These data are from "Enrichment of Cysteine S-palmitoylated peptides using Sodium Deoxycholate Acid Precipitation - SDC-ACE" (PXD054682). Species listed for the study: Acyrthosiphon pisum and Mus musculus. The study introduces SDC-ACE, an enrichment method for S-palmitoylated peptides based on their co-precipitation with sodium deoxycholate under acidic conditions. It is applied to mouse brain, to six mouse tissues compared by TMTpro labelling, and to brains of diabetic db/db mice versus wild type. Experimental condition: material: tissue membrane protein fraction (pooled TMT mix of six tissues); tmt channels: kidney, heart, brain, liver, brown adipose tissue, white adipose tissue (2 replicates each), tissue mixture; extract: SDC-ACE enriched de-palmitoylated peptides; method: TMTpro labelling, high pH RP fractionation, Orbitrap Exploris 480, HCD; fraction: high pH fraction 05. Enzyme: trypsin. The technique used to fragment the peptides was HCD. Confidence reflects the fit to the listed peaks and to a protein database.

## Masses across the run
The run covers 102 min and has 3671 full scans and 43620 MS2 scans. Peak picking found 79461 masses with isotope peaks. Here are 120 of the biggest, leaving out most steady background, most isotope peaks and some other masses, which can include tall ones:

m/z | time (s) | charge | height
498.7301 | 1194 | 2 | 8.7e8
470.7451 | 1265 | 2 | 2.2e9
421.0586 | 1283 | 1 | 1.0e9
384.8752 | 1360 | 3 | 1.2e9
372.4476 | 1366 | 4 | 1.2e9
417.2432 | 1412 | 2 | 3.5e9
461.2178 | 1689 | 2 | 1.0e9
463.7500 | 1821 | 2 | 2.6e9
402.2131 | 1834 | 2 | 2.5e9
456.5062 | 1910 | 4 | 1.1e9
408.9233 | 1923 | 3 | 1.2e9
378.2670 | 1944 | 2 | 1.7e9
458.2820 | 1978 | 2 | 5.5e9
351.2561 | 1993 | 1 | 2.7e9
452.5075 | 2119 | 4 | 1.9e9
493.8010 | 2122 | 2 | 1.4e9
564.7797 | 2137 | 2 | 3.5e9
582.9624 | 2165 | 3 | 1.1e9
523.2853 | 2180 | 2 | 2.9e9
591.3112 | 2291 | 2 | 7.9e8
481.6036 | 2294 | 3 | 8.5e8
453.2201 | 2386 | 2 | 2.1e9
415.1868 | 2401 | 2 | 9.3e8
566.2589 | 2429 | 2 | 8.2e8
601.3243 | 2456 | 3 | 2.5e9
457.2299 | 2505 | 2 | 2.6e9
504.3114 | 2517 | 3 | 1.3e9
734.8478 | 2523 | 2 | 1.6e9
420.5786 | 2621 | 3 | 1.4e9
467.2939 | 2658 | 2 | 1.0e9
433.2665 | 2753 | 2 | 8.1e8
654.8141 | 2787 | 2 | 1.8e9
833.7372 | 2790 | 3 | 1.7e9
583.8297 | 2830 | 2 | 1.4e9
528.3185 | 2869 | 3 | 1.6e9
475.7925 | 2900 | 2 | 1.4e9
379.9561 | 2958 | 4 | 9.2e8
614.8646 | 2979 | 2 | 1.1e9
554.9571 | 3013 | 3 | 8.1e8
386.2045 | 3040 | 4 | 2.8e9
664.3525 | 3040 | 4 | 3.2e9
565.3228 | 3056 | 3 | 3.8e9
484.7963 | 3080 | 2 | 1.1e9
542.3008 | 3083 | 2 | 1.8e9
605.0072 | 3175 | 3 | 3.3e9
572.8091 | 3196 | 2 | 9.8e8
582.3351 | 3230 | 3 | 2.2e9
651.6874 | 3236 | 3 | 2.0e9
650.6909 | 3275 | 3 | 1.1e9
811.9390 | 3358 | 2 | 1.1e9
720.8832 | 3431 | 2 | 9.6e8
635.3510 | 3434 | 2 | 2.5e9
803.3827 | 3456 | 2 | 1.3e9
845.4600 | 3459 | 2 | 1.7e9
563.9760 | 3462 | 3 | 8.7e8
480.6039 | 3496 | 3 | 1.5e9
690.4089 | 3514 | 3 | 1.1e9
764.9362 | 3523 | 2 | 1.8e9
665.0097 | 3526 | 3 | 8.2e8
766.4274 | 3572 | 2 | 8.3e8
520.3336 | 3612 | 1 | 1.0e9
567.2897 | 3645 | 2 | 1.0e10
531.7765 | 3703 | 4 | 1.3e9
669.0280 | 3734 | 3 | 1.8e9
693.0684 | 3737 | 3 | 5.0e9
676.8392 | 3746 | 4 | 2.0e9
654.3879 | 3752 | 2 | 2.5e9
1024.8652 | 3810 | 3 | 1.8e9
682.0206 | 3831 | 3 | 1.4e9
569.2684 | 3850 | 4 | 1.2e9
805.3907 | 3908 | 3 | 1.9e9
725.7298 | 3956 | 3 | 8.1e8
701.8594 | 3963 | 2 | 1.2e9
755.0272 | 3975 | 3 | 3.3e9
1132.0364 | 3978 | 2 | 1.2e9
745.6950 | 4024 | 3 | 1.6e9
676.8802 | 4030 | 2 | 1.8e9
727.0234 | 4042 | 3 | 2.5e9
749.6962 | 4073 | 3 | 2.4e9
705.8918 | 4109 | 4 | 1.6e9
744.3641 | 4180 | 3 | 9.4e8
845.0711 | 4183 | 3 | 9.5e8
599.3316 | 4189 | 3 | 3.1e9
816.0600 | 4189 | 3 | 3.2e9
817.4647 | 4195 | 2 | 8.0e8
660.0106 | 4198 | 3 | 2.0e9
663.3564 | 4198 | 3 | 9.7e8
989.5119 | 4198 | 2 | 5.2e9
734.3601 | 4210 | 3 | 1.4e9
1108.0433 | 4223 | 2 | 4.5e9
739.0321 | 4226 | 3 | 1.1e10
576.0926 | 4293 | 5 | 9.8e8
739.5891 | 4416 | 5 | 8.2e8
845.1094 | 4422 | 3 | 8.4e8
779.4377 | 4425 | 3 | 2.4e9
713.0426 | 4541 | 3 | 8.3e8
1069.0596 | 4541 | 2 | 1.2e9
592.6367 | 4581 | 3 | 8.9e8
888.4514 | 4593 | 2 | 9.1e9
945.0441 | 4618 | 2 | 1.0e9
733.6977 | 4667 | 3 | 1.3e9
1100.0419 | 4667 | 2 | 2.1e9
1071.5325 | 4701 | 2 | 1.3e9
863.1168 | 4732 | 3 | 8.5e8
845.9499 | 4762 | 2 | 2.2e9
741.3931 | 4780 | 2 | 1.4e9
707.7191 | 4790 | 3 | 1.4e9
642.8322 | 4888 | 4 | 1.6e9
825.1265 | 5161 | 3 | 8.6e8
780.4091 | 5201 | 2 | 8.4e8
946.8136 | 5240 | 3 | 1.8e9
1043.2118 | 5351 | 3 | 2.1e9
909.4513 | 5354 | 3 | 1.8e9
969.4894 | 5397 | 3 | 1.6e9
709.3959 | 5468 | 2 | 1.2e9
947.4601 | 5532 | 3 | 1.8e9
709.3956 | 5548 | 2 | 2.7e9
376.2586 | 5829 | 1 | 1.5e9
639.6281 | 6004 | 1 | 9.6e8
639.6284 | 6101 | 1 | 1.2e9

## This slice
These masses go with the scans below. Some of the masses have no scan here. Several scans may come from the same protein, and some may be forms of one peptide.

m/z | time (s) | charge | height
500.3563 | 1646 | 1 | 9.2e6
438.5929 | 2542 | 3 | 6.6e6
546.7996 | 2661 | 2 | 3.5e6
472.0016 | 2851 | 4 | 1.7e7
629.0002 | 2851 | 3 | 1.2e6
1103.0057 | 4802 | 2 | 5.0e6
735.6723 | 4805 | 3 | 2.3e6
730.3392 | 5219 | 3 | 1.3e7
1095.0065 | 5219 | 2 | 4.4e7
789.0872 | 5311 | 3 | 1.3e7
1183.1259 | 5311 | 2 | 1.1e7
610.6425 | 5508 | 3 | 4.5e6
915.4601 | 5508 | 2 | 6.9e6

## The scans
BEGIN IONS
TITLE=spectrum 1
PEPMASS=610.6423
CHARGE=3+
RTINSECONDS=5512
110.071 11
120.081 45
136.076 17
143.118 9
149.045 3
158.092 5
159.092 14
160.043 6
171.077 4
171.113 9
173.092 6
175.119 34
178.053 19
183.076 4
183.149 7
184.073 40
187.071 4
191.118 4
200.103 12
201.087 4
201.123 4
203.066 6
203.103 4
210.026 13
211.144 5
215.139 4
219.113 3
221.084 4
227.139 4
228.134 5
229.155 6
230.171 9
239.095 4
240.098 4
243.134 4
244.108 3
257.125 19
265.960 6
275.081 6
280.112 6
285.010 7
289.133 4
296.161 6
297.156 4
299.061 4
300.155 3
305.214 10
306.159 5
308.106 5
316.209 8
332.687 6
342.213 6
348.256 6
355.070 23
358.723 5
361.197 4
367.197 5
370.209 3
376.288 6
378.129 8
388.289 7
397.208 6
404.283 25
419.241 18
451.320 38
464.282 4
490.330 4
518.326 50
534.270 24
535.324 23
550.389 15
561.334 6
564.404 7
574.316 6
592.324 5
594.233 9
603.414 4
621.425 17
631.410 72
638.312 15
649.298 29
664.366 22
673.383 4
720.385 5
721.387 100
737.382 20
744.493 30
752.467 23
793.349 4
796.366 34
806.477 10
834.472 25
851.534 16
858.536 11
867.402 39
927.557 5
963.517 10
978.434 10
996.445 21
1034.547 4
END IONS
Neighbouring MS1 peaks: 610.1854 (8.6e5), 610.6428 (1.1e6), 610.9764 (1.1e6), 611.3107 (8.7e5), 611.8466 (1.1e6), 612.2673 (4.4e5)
Marked peaks: 175.119 -> y1 +R | 306.159 -> y2 +M | 419.241 -> y3 +L | 534.270 -> y4 +D | 649.298 -> y5 +D | 796.366 -> y6 +F | 867.402 -> y7 +A | 996.445 -> y8 +E | 404.283 -> b1 +[TMTpro]-V | 535.324 -> b2 +M | 664.366 -> b3 +E | 721.387 -> b4 +G | 834.472 -> b5 +L | 963.517 -> b6 +E | 1034.547 -> b7 +A | 158.092 -> y1-NH3 | 289.133 -> y2-NH3 | 978.434 -> y8-H2O | 376.288 -> a1 | 806.477 -> a5 | 300.155 -> internal-EGL | 378.129 -> internal-FDD | 120.081 -> imm F | 305.214 -> cleaved tag
Best hit: [TMTpro]-VMEGLEAFDDLMR (prob. 99%)
Source protein: Prostaglandin E synthase 2 (Ptges2, Q8BWM0)

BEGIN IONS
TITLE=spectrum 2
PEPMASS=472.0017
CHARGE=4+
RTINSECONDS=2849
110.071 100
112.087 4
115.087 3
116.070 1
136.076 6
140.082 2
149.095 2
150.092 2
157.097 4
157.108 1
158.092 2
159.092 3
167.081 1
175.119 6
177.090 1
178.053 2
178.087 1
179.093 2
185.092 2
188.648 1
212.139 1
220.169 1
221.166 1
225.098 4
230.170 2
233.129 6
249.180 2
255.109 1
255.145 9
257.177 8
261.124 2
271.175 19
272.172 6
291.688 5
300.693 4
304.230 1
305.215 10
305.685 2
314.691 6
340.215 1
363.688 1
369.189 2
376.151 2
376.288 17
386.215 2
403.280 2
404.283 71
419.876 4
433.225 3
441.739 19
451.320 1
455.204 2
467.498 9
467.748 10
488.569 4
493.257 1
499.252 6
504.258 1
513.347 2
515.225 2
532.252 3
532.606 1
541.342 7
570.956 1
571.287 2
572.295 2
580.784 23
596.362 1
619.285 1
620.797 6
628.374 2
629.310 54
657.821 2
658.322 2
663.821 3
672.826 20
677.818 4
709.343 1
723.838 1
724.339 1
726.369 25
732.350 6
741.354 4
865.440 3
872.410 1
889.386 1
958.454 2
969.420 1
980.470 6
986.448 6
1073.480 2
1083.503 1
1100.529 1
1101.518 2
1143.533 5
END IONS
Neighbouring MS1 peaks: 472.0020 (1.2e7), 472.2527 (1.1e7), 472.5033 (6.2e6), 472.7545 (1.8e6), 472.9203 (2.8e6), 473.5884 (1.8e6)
Marked peaks: 175.119 -> y1 +R | 272.172 -> y2 +P | 386.215 -> y3 +N | 572.295 -> y4 +W | 629.310 -> y5 +G | 726.369 -> y6 +P | 363.688 -> y6++ | 441.739 -> y7++ +R | 499.252 -> y8++ +D | 580.784 -> y9++ +Y | 419.876 -> y10+++ +P | 672.826 -> y11++ +S | 741.354 -> y12++ +H | 404.283 -> b1 +[TMTpro]-V | 541.342 -> b2 +H | 271.175 -> b2++ | 628.374 -> b3 +S | 314.691 -> b3++ | 570.956 -> b12+++ | 157.108 -> y1-H2O | 158.092 -> y1-NH3 | 255.145 -> y2-NH3 | 369.189 -> y3-NH3 | 709.343 -> y6-NH3 | 865.440 -> y7-NH3 | 433.225 -> y7-NH3++ | 980.470 -> y8-NH3 | 1143.533 -> y9-NH3 | 620.797 -> y10-NH3++ | 663.821 -> y11-H2O++ | 732.350 -> y12-H2O++ | 305.685 -> b3-H2O++ | 493.257 -> b6-H2O++ | 376.288 -> a1 | 513.347 -> a2 | 467.498 -> prec-H2O++++ | 467.748 -> prec-NH3++++ | 157.097 -> internal-SP-CO | 167.081 -> internal-SP-H2O | 185.092 -> internal-SP | 225.098 -> internal-HS | 233.129 -> internal-PY-CO | 261.124 -> internal-PY | 376.151 -> internal-PYD | 455.204 -> internal-PGWN | 532.252 -> internal-PYDR | 110.071 -> imm H | 112.087 -> imm R-NH3 | 136.076 -> imm Y | 159.092 -> imm W | 305.215 -> cleaved tag | 571.287 -> b12+++ M+1
Best hit: [TMTpro]-VHSPYDRPGWNPR (prob. 99%)
Source protein: Ras/Rap GTPase-activating protein SynGAP (Syngap1, F6SEU4)

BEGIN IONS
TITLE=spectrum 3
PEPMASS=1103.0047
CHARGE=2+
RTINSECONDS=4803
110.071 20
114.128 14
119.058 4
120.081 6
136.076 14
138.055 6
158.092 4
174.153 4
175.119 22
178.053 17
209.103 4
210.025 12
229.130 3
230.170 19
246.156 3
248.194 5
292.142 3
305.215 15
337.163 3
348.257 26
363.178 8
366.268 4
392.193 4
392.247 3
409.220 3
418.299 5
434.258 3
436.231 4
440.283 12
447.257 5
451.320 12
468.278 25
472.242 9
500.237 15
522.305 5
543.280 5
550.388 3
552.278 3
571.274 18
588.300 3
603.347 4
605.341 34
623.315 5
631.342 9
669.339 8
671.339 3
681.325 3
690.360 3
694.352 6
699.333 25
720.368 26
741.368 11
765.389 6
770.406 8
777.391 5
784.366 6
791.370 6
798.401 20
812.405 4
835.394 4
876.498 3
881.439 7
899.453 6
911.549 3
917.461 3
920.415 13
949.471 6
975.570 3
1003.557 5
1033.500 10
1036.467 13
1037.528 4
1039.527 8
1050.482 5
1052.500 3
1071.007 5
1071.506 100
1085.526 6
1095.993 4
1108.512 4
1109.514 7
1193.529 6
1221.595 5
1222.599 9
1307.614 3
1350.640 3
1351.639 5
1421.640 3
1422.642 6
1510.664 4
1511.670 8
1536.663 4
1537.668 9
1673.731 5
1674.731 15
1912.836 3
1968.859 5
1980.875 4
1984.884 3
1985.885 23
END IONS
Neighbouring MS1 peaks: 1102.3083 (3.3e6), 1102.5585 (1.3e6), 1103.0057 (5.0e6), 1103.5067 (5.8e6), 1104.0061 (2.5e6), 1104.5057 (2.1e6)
Marked peaks: 175.119 -> y1 +R | 246.156 -> y2 +A | 409.220 -> y3 +Y | 522.305 -> y4 +L | 669.339 -> y5 +M[Oxidation] | 784.366 -> y6 +D | 468.278 -> b1 +[TMTpro]-Y | 631.342 -> b2 +Y | 791.370 -> b3 +C[Carbamidomethyl] | 920.415 -> b4 +E | 1033.500 -> b5 +L | 1193.529 -> b6 +C[Carbamidomethyl] | 1421.640 -> b8 +LD | 1536.663 -> b9 +D | 158.092 -> y1-NH3 | 229.130 -> y2-NH3 | 392.193 -> y3-NH3 | 605.341 -> y5-CH4SO | 720.368 -> y6-CH4SO | 835.394 -> y7-CH4SO | 1108.512 -> y9-CH4SO | 1221.595 -> y10-CH4SO | 1350.640 -> y11-CH4SO | 1510.664 -> y12-CH4SO | 1673.731 -> y13-CH4SO | 440.283 -> a1 | 603.347 -> a2 | 1071.007 -> prec-CH4SO++ | 136.076 -> imm Y | 305.215 -> cleaved tag | 1351.639 -> y11-CH4SO M+1
Best hit: [TMTpro]-YYC[Carbamidomethyl]ELC[Carbamidomethyl]LDDM[Oxidation]LYAR (prob. 99%)
Source protein: Ras/Rap GTPase-activating protein SynGAP (Syngap1, F6SEU4)

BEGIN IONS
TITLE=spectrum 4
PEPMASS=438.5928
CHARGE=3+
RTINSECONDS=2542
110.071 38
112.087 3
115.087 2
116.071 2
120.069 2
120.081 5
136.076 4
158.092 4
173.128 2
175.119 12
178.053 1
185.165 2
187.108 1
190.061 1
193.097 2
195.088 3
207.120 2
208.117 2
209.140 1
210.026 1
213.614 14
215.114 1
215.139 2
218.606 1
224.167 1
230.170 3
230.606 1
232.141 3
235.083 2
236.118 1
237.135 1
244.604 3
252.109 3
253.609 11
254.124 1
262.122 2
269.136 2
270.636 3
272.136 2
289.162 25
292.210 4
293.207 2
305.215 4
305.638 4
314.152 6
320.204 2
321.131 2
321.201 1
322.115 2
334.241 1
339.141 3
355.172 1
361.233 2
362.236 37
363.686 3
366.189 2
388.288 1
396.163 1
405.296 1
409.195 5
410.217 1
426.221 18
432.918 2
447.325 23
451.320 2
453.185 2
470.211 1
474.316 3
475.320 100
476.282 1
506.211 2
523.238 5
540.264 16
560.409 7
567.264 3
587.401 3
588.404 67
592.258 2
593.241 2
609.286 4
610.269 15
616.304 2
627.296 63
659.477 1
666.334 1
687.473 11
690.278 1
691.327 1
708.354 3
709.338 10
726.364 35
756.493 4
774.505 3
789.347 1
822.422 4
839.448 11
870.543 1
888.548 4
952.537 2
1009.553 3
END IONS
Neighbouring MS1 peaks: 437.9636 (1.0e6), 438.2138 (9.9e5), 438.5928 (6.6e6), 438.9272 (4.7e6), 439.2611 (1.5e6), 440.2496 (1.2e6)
Marked peaks: 175.119 -> y1 +R | 232.141 -> y2 +G | 289.162 -> y3 +G | 426.221 -> y4 +H | 213.614 -> y4++ | 540.264 -> y5 +N | 270.636 -> y5++ | 627.296 -> y6 +S | 314.152 -> y6++ | 726.364 -> y7 +V | 363.686 -> y7++ | 839.448 -> y8 +I | 952.537 -> y9 +I | 362.236 -> b1 +[TMTpro]-G | 475.320 -> b2 +I | 588.404 -> b3 +I | 687.473 -> b4 +V | 774.505 -> b5 +S | 888.548 -> b6 +N | 158.092 -> y1-NH3 | 215.114 -> y2-NH3 | 272.136 -> y3-NH3 | 409.195 -> y4-NH3 | 523.238 -> y5-NH3 | 262.122 -> y5-NH3++ | 609.286 -> y6-H2O | 610.269 -> y6-NH3 | 305.638 -> y6-NH3++ | 708.354 -> y7-H2O | 709.338 -> y7-NH3 | 355.172 -> y7-NH3++ | 822.422 -> y8-NH3 | 756.493 -> b5-H2O | 870.543 -> b6-H2O | 334.241 -> a1 | 447.325 -> a2 | 560.409 -> a3 | 659.477 -> a4 | 432.918 -> prec-NH3+++ | 187.108 -> internal-VS | 195.088 -> internal-HG | 252.109 -> internal-NH | 321.131 -> internal-SNH-H2O | 339.141 -> internal-SNH | 396.163 -> internal-SNHG | 110.071 -> imm H | 112.087 -> imm R-NH3 | 305.215 -> cleaved tag
Best hit: [TMTpro]-GIIVSNHGGR (prob. 99%)
Source protein: 2-Hydroxyacid oxidase 2 (Hao2, Q9NYQ2)

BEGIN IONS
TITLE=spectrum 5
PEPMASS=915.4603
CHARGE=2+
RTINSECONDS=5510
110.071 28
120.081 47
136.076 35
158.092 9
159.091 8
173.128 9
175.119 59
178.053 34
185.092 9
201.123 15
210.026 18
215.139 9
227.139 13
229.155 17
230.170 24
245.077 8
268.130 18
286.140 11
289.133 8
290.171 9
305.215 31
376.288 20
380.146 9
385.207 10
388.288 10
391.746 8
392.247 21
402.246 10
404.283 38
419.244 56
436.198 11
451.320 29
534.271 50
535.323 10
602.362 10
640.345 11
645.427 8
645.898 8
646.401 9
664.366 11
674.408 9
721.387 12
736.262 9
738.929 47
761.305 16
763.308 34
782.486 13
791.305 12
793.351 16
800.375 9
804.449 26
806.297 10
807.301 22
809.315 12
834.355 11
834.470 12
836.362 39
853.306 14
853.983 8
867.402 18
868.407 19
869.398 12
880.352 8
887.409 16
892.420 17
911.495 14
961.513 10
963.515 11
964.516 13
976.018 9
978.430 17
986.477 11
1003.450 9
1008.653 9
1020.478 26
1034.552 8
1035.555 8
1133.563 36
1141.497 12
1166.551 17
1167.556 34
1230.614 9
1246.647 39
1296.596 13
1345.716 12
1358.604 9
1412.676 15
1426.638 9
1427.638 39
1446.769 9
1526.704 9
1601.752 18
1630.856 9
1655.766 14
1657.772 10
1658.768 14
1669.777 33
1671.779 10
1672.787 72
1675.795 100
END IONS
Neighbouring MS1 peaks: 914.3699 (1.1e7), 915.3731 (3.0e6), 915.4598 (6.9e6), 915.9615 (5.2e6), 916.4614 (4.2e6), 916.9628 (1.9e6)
The same neutral mass as scan 1, in a different charge state and at about the same time. The peaks in common include scan 1's b4, b5, b6, b7, y1, y3, y4 and y7.
Marked peaks: 175.119 -> y1 +R | 419.244 -> y3 +LM | 534.271 -> y4 +D | 867.402 -> y7 +AFD | 1166.551 -> y10 +GLE | 1426.638 -> y12 +ME | 404.283 -> b1 +[TMTpro]-V | 535.323 -> b2 +M | 664.366 -> b3 +E | 721.387 -> b4 +G | 834.470 -> b5 +L | 963.515 -> b6 +E | 1034.552 -> b7 +A | 158.092 -> y1-NH3 | 289.133 -> y2-NH3 | 978.430 -> y8-H2O | 376.288 -> a1 | 120.081 -> imm F | 305.215 -> cleaved tag | 868.407 -> y7 M+1 | 964.516 -> b6 M+1 | 1035.555 -> b7 M+1
Best hit: [TMTpro]-VMEGLEAFDDLMR (prob. 99%)
Source protein: Prostaglandin E synthase 2 (Ptges2, Q8BWM0)

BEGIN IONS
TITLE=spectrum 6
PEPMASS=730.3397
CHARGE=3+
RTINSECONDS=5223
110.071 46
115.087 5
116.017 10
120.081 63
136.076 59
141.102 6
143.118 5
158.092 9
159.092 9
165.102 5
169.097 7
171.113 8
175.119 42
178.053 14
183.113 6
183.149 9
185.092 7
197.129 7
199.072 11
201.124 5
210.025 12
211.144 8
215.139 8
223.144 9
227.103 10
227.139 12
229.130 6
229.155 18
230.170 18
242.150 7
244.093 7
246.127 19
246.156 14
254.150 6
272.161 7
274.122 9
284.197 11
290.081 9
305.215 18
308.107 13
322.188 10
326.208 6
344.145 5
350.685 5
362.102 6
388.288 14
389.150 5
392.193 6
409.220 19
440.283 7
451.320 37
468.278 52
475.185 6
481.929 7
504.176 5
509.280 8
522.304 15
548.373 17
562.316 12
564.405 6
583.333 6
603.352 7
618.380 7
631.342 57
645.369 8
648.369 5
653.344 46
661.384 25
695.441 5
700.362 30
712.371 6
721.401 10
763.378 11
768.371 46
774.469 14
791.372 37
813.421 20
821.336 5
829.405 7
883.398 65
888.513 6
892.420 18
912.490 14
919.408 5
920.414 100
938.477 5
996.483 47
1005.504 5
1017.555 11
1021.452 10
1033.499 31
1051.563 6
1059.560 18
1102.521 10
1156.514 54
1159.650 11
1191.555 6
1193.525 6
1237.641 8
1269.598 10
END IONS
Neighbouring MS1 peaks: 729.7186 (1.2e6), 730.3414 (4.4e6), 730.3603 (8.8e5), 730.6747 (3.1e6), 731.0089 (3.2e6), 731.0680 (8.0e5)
Against scan 3, this peptide measures about 16.00 Da lighter. Recurring here: scan 3's b3, b4, b5, b6, y1, y2, y3 and y4. Moved by the same mass: scan 3's y5 to 653.344, y6 to 768.371.
Marked peaks: 175.119 -> y1 +R | 246.156 -> y2 +A | 409.220 -> y3 +Y | 522.304 -> y4 +L | 653.344 -> y5 +M | 768.371 -> y6 +D | 883.398 -> y7 +D | 996.483 -> y8 +L | 1156.514 -> y9 +C[Carbamidomethyl] | 1269.598 -> y10 +L | 468.278 -> b1 +[TMTpro]-Y | 631.342 -> b2 +Y | 791.372 -> b3 +C[Carbamidomethyl] | 920.414 -> b4 +E | 1033.499 -> b5 +L | 1193.525 -> b6 +C[Carbamidomethyl] | 158.092 -> y1-NH3 | 229.130 -> y2-NH3 | 392.193 -> y3-NH3 | 440.283 -> a1 | 603.352 -> a2 | 763.378 -> a3 | 892.420 -> a4 | 1005.504 -> a5 | 246.127 -> internal-LC[Carbamidomethyl]-CO | 274.122 -> internal-LC[Carbamidomethyl] | 290.081 -> internal-C[Carbamidomethyl]E | 344.145 -> internal-LDD | 362.102 -> internal-DDM | 389.150 -> internal-C[Carbamidomethyl]LD | 475.185 -> internal-LDDM | 504.176 -> internal-C[Carbamidomethyl]LDD | 136.076 -> imm Y | 305.215 -> cleaved tag
Best hit: [TMTpro]-YYC[Carbamidomethyl]ELC[Carbamidomethyl]LDDMLYAR (prob. 99%)
Source protein: Ras/Rap GTPase-activating protein SynGAP (Syngap1, F6SEU4)

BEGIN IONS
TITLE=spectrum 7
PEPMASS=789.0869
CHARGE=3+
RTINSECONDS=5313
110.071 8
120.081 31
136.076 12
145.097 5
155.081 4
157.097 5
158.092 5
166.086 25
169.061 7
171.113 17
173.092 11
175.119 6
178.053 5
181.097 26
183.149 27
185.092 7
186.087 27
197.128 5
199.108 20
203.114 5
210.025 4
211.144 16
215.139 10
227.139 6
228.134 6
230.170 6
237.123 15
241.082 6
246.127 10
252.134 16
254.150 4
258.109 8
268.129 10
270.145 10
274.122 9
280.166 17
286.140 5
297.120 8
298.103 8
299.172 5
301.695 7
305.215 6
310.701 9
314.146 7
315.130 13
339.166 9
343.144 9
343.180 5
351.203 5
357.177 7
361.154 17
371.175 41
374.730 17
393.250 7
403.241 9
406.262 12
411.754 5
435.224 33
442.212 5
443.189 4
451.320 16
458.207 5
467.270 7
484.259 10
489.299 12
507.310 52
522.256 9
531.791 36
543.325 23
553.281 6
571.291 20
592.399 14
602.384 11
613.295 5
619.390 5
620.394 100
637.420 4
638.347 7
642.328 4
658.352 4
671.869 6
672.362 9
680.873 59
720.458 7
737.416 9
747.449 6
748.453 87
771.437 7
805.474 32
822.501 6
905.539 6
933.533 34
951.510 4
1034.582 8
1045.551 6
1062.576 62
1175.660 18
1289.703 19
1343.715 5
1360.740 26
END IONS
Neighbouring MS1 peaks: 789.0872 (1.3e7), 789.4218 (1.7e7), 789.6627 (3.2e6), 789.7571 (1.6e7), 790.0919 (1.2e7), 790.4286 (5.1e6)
Marked peaks: 166.086 -> y1 +F | 237.123 -> y2 +A | 435.224 -> y4 +PT | 522.256 -> y5 +S | 406.262 -> b1 +[TMTpro]-T | 507.310 -> b2 +T | 620.394 -> b3 +I | 748.453 -> b4 +Q | 805.474 -> b5 +G | 933.533 -> b6 +Q | 1062.576 -> b7 +E | 1175.660 -> b8 +I | 1289.703 -> b9 +N | 1360.740 -> b10 +A | 489.299 -> b2-H2O | 602.384 -> b3-H2O | 1045.551 -> b7-NH3 | 1343.715 -> b10-NH3 | 592.399 -> a3 | 720.458 -> a4 | 905.539 -> a6 | 1034.582 -> a7 | 145.097 -> internal-TA-CO | 155.081 -> internal-TA-H2O | 157.097 -> internal-SP-CO | 158.092 -> internal-QG-CO | 171.113 -> internal-PT-CO | 173.092 -> internal-TA | 181.097 -> internal-PT-H2O | 183.149 -> internal-PI-CO | 185.092 -> internal-SP | 186.087 -> internal-QG | 197.128 -> internal-TI-H2O | 199.108 -> internal-PT | 211.144 -> internal-PI | 215.139 -> internal-TI | 228.134 -> internal-IN | 246.127 -> internal-IC[Carbamidomethyl]-CO | 252.134 -> internal-PTA-H2O | 258.109 -> internal-QE | 268.129 -> internal-SPT-H2O | 270.145 -> internal-PTA | 274.122 -> internal-IC[Carbamidomethyl] | 286.140 -> internal-SPT | 297.120 -> internal-GQE-H2O | 299.172 -> internal-IQG | 314.146 -> internal-QGQ | 315.130 -> internal-GQE | 339.166 -> internal-EIN-H2O | 343.144 -> internal-C[Carbamidomethyl]IS-H2O | 357.177 -> internal-EIN | 361.154 -> internal-C[Carbamidomethyl]IS | 371.175 -> internal-PIC[Carbamidomethyl] | 442.212 -> internal-APIC[Carbamidomethyl] | 443.189 -> internal-QGQE | 458.207 -> internal-C[Carbamidomethyl]ISP | 484.259 -> internal-PIC[Carbamidomethyl]I | 571.291 -> internal-PIC[Carbamidomethyl]IS | 120.081 -> imm F | 305.215 -> cleaved tag
Best hit: [TMTpro]-TTIQGQEINAPIC[Carbamidomethyl]ISPTAF (prob. 99%)
Source protein: 2-Hydroxyacid oxidase 2 (Hao2, Q9NYQ2)

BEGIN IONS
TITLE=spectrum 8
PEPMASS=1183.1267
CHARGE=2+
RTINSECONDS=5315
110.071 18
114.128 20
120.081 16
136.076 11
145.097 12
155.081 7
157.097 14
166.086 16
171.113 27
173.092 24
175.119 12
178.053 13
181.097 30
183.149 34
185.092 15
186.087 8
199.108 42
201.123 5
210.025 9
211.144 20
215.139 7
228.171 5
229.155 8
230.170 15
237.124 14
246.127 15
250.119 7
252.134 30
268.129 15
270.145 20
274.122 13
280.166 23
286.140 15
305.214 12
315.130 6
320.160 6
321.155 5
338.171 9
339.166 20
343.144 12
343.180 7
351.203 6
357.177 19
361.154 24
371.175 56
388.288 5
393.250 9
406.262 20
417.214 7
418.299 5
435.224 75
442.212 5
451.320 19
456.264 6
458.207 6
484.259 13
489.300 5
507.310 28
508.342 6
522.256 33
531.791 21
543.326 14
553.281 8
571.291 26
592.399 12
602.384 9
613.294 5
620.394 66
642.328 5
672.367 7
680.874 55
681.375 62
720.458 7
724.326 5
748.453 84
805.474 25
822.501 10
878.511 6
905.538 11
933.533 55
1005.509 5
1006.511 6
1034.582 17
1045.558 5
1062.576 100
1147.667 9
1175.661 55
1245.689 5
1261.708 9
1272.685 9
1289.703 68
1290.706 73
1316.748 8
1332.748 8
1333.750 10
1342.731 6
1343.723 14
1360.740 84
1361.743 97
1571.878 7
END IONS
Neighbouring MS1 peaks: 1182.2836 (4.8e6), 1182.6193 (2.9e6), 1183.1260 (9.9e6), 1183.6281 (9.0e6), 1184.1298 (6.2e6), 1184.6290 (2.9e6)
Same neutral mass as scan 7, in a different charge state and at about the same time. Shared peaks include that scan's b7, b8, b9, b10, y1, y2, y4 and y5.
Marked peaks: 166.086 -> y1 +F | 237.124 -> y2 +A | 338.171 -> y3 +T | 435.224 -> y4 +P | 522.256 -> y5 +S | 1005.509 -> y9 | 406.262 -> b1 +[TMTpro]-T | 507.310 -> b2 +T | 620.394 -> b3 +I | 748.453 -> b4 +Q | 805.474 -> b5 +G | 933.533 -> b6 +Q | 1062.576 -> b7 +E | 1175.661 -> b8 +I | 1289.703 -> b9 +N | 1360.740 -> b10 +A | 320.160 -> y3-H2O | 417.214 -> y4-H2O | 489.300 -> b2-H2O | 602.384 -> b3-H2O | 1045.558 -> b7-NH3 | 1272.685 -> b9-NH3 | 1342.731 -> b10-H2O | 1343.723 -> b10-NH3 | 592.399 -> a3 | 720.458 -> a4 | 905.538 -> a6 | 1034.582 -> a7 | 1147.667 -> a8 | 1261.708 -> a9 | 1332.748 -> a10 | 145.097 -> internal-TA-CO | 155.081 -> internal-TA-H2O | 157.097 -> internal-SP-CO | 171.113 -> internal-PT-CO | 173.092 -> internal-TA | 181.097 -> internal-PT-H2O | 183.149 -> internal-PI-CO | 185.092 -> internal-SP | 186.087 -> internal-QG | 199.108 -> internal-PT | 201.123 -> internal-IS | 211.144 -> internal-PI | 215.139 -> internal-TI | 246.127 -> internal-IC[Carbamidomethyl]-CO | 252.134 -> internal-PTA-H2O | 268.129 -> internal-SPT-H2O | 270.145 -> internal-PTA | 274.122 -> internal-IC[Carbamidomethyl] | 286.140 -> internal-SPT | 315.130 -> internal-GQE | 339.166 -> internal-EIN-H2O | 343.144 -> internal-C[Carbamidomethyl]IS-H2O | 357.177 -> internal-EIN | 361.154 -> internal-C[Carbamidomethyl]IS | 371.175 -> internal-PIC[Carbamidomethyl] | 442.212 -> internal-APIC[Carbamidomethyl] | 458.207 -> internal-C[Carbamidomethyl]ISP | 484.259 -> internal-PIC[Carbamidomethyl]I | 571.291 -> internal-PIC[Carbamidomethyl]IS | 120.081 -> imm F | 305.214 -> cleaved tag | 1006.511 -> y9 M+1 | 1290.706 -> b9 M+1 | 1333.750 -> a10 M+1 | 1361.743 -> b10 M+1
Best hit: [TMTpro]-TTIQGQEINAPIC[Carbamidomethyl]ISPTAF (prob. 99%)
Source protein: 2-Hydroxyacid oxidase 2 (Hao2, Q9NYQ2)

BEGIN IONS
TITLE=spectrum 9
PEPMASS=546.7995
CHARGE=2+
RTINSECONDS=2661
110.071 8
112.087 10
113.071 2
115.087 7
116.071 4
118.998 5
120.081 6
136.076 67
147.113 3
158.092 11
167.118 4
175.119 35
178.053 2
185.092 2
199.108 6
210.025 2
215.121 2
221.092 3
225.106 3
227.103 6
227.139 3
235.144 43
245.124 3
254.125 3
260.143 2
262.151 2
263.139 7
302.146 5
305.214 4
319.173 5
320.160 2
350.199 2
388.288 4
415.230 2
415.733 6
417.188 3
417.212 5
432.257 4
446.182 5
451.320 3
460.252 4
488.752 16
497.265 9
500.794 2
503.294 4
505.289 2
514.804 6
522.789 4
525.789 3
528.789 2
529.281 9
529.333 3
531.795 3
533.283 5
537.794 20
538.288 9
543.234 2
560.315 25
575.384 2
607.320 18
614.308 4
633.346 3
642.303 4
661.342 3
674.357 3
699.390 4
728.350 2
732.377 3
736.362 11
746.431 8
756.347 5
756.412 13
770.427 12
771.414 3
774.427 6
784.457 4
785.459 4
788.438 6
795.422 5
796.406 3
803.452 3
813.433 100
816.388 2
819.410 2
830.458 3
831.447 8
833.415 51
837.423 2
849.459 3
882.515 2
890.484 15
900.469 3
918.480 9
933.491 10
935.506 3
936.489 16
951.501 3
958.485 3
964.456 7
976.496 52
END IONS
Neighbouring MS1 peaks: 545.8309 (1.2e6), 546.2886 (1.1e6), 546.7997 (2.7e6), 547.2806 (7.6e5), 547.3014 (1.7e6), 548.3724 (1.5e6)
Marked peaks: 175.119 -> y1 +R | 262.151 -> y2 +S | 319.173 -> y3 +G | 560.315 -> y6 +VAA | 533.283 -> b5 | 774.427 -> b8 +VAA | 831.447 -> b9 +G | 918.480 -> b10 +S | 158.092 -> y1-NH3 | 245.124 -> y2-NH3 | 302.146 -> y3-NH3 | 699.390 -> y7-NH3 | 350.199 -> y7-NH3++ | 756.412 -> b8-H2O | 813.433 -> b9-H2O | 900.469 -> b10-H2O | 505.289 -> a5 | 746.431 -> a8 | 803.452 -> a9 | 890.484 -> a10 | 537.794 -> prec-H2O++ | 538.288 -> prec-NH3++ | 112.087 -> imm R-NH3 | 120.081 -> imm F
Best hit: AGFTRVAAGSR (prob. 45%)
Source protein: Prostaglandin E synthase 2 (Ptges2, Q8BWM0), if the peptide is right

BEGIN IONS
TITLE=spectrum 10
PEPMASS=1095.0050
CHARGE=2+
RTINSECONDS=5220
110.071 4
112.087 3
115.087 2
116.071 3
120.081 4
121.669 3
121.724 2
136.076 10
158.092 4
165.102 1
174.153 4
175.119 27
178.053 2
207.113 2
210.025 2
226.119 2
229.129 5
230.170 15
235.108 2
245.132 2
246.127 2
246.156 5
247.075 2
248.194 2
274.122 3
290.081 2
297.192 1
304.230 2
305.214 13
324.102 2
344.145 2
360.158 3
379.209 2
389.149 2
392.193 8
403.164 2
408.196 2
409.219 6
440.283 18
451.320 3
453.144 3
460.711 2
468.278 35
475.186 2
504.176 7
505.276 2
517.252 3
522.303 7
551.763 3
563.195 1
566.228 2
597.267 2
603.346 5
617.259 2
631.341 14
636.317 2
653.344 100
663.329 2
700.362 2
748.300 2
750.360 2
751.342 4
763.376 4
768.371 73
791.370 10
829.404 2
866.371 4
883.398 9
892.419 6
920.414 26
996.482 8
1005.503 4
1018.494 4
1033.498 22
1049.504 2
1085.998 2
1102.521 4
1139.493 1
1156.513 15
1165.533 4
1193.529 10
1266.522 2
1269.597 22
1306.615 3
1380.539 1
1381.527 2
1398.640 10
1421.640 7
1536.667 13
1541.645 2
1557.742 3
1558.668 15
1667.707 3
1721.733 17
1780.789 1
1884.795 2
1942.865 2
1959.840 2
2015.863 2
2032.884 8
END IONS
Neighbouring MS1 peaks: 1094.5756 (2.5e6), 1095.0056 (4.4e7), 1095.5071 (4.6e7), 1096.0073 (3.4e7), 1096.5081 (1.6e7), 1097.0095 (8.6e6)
The same neutral mass as scan 6, in a different charge state and at about the same time. Recurring here: that scan's y3, y4, y5, y6, y7, y8, y9 and y10.
Marked peaks: 175.119 -> y1 +R | 246.156 -> y2 +A | 409.219 -> y3 +Y | 522.303 -> y4 +L | 653.344 -> y5 +M | 768.371 -> y6 +D | 883.398 -> y7 +D | 996.482 -> y8 +L | 1156.513 -> y9 +C[Carbamidomethyl] | 1269.597 -> y10 +L | 1398.640 -> y11 +E | 1558.668 -> y12 +C[Carbamidomethyl] | 1721.733 -> y13 +Y | 468.278 -> b1 +[TMTpro]-Y | 631.341 -> b2 +Y | 791.370 -> b3 +C[Carbamidomethyl] | 920.414 -> b4 +E | 1033.498 -> b5 +L | 1193.529 -> b6 +C[Carbamidomethyl] | 1306.615 -> b7 +L | 1421.640 -> b8 +D | 1536.667 -> b9 +D | 1667.707 -> b10 +M | 1780.789 -> b11 +L | 158.092 -> y1-NH3 | 229.129 -> y2-NH3 | 392.193 -> y3-NH3 | 505.276 -> y4-NH3 | 636.317 -> y5-NH3 | 750.360 -> y6-H2O | 751.342 -> y6-NH3 | 866.371 -> y7-NH3 | 1139.493 -> y9-NH3 | 1541.645 -> y12-NH3 | 440.283 -> a1 | 603.346 -> a2 | 763.376 -> a3 | 892.419 -> a4 | 1005.503 -> a5 | 1165.533 -> a6 | 1085.998 -> prec-H2O++ | 207.113 -> internal-YA-CO | 235.108 -> internal-YA | 245.132 -> internal-ML | 246.127 -> internal-LC[Carbamidomethyl]-CO | 247.075 -> internal-DM | 274.122 -> internal-LC[Carbamidomethyl] | 290.081 -> internal-C[Carbamidomethyl]E | 324.102 -> internal-YC[Carbamidomethyl] | 344.145 -> internal-LDD | 360.158 -> internal-DML | 389.149 -> internal-C[Carbamidomethyl]LD | 403.164 -> internal-C[Carbamidomethyl]EL | 408.196 -> internal-MLY | 453.144 -> internal-YC[Carbamidomethyl]E | 475.186 -> internal-LDDM | 504.176 -> internal-C[Carbamidomethyl]LDD | 563.195 -> internal-C[Carbamidomethyl]ELC[Carbamidomethyl] | 566.228 -> internal-YC[Carbamidomethyl]EL | 112.087 -> imm R-NH3 | 136.076 -> imm Y | 305.214 -> cleaved tag
Best hit: [TMTpro]-YYC[Carbamidomethyl]ELC[Carbamidomethyl]LDDMLYAR (prob. 99%)
Source protein: Ras/Rap GTPase-activating protein SynGAP (Syngap1, F6SEU4)

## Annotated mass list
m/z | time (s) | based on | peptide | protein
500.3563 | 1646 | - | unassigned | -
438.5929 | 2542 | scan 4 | [TMTpro]-GIIVSNHGGR | Hao2
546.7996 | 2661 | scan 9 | AGFTRVAAGSR (only a guess) | Ptges2, if the peptide is right
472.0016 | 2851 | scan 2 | [TMTpro]-VHSPYDRPGWNPR | Syngap1
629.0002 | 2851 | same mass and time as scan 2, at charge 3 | [TMTpro]-VHSPYDRPGWNPR | Syngap1
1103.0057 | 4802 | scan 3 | [TMTpro]-YYC[Carbamidomethyl]ELC[Carbamidomethyl]LDDM[Oxidation]LYAR | Syngap1
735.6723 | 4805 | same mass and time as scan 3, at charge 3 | [TMTpro]-YYC[Carbamidomethyl]ELC[Carbamidomethyl]LDDM[Oxidation]LYAR | Syngap1
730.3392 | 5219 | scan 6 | [TMTpro]-YYC[Carbamidomethyl]ELC[Carbamidomethyl]LDDMLYAR | Syngap1
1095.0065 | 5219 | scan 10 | [TMTpro]-YYC[Carbamidomethyl]ELC[Carbamidomethyl]LDDMLYAR | Syngap1
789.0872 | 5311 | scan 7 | [TMTpro]-TTIQGQEINAPIC[Carbamidomethyl]ISPTAF | Hao2
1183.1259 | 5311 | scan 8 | [TMTpro]-TTIQGQEINAPIC[Carbamidomethyl]ISPTAF | Hao2
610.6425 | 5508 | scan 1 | [TMTpro]-VMEGLEAFDDLMR | Ptges2
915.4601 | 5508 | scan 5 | [TMTpro]-VMEGLEAFDDLMR | Ptges2

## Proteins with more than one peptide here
- Scans 2, 3, 6 and 10: 2 peptides of Ras/Rap GTPase-activating protein SynGAP (Syngap1, F6SEU4). These scans cover residues 35-47 and 280-293 of its 1340 residues.
- Scans 4, 7 and 8: 2 peptides of 2-Hydroxyacid oxidase 2 (Hao2, Q9NYQ2). These scans cover residues 62-80 and 242-251 of its 353 residues.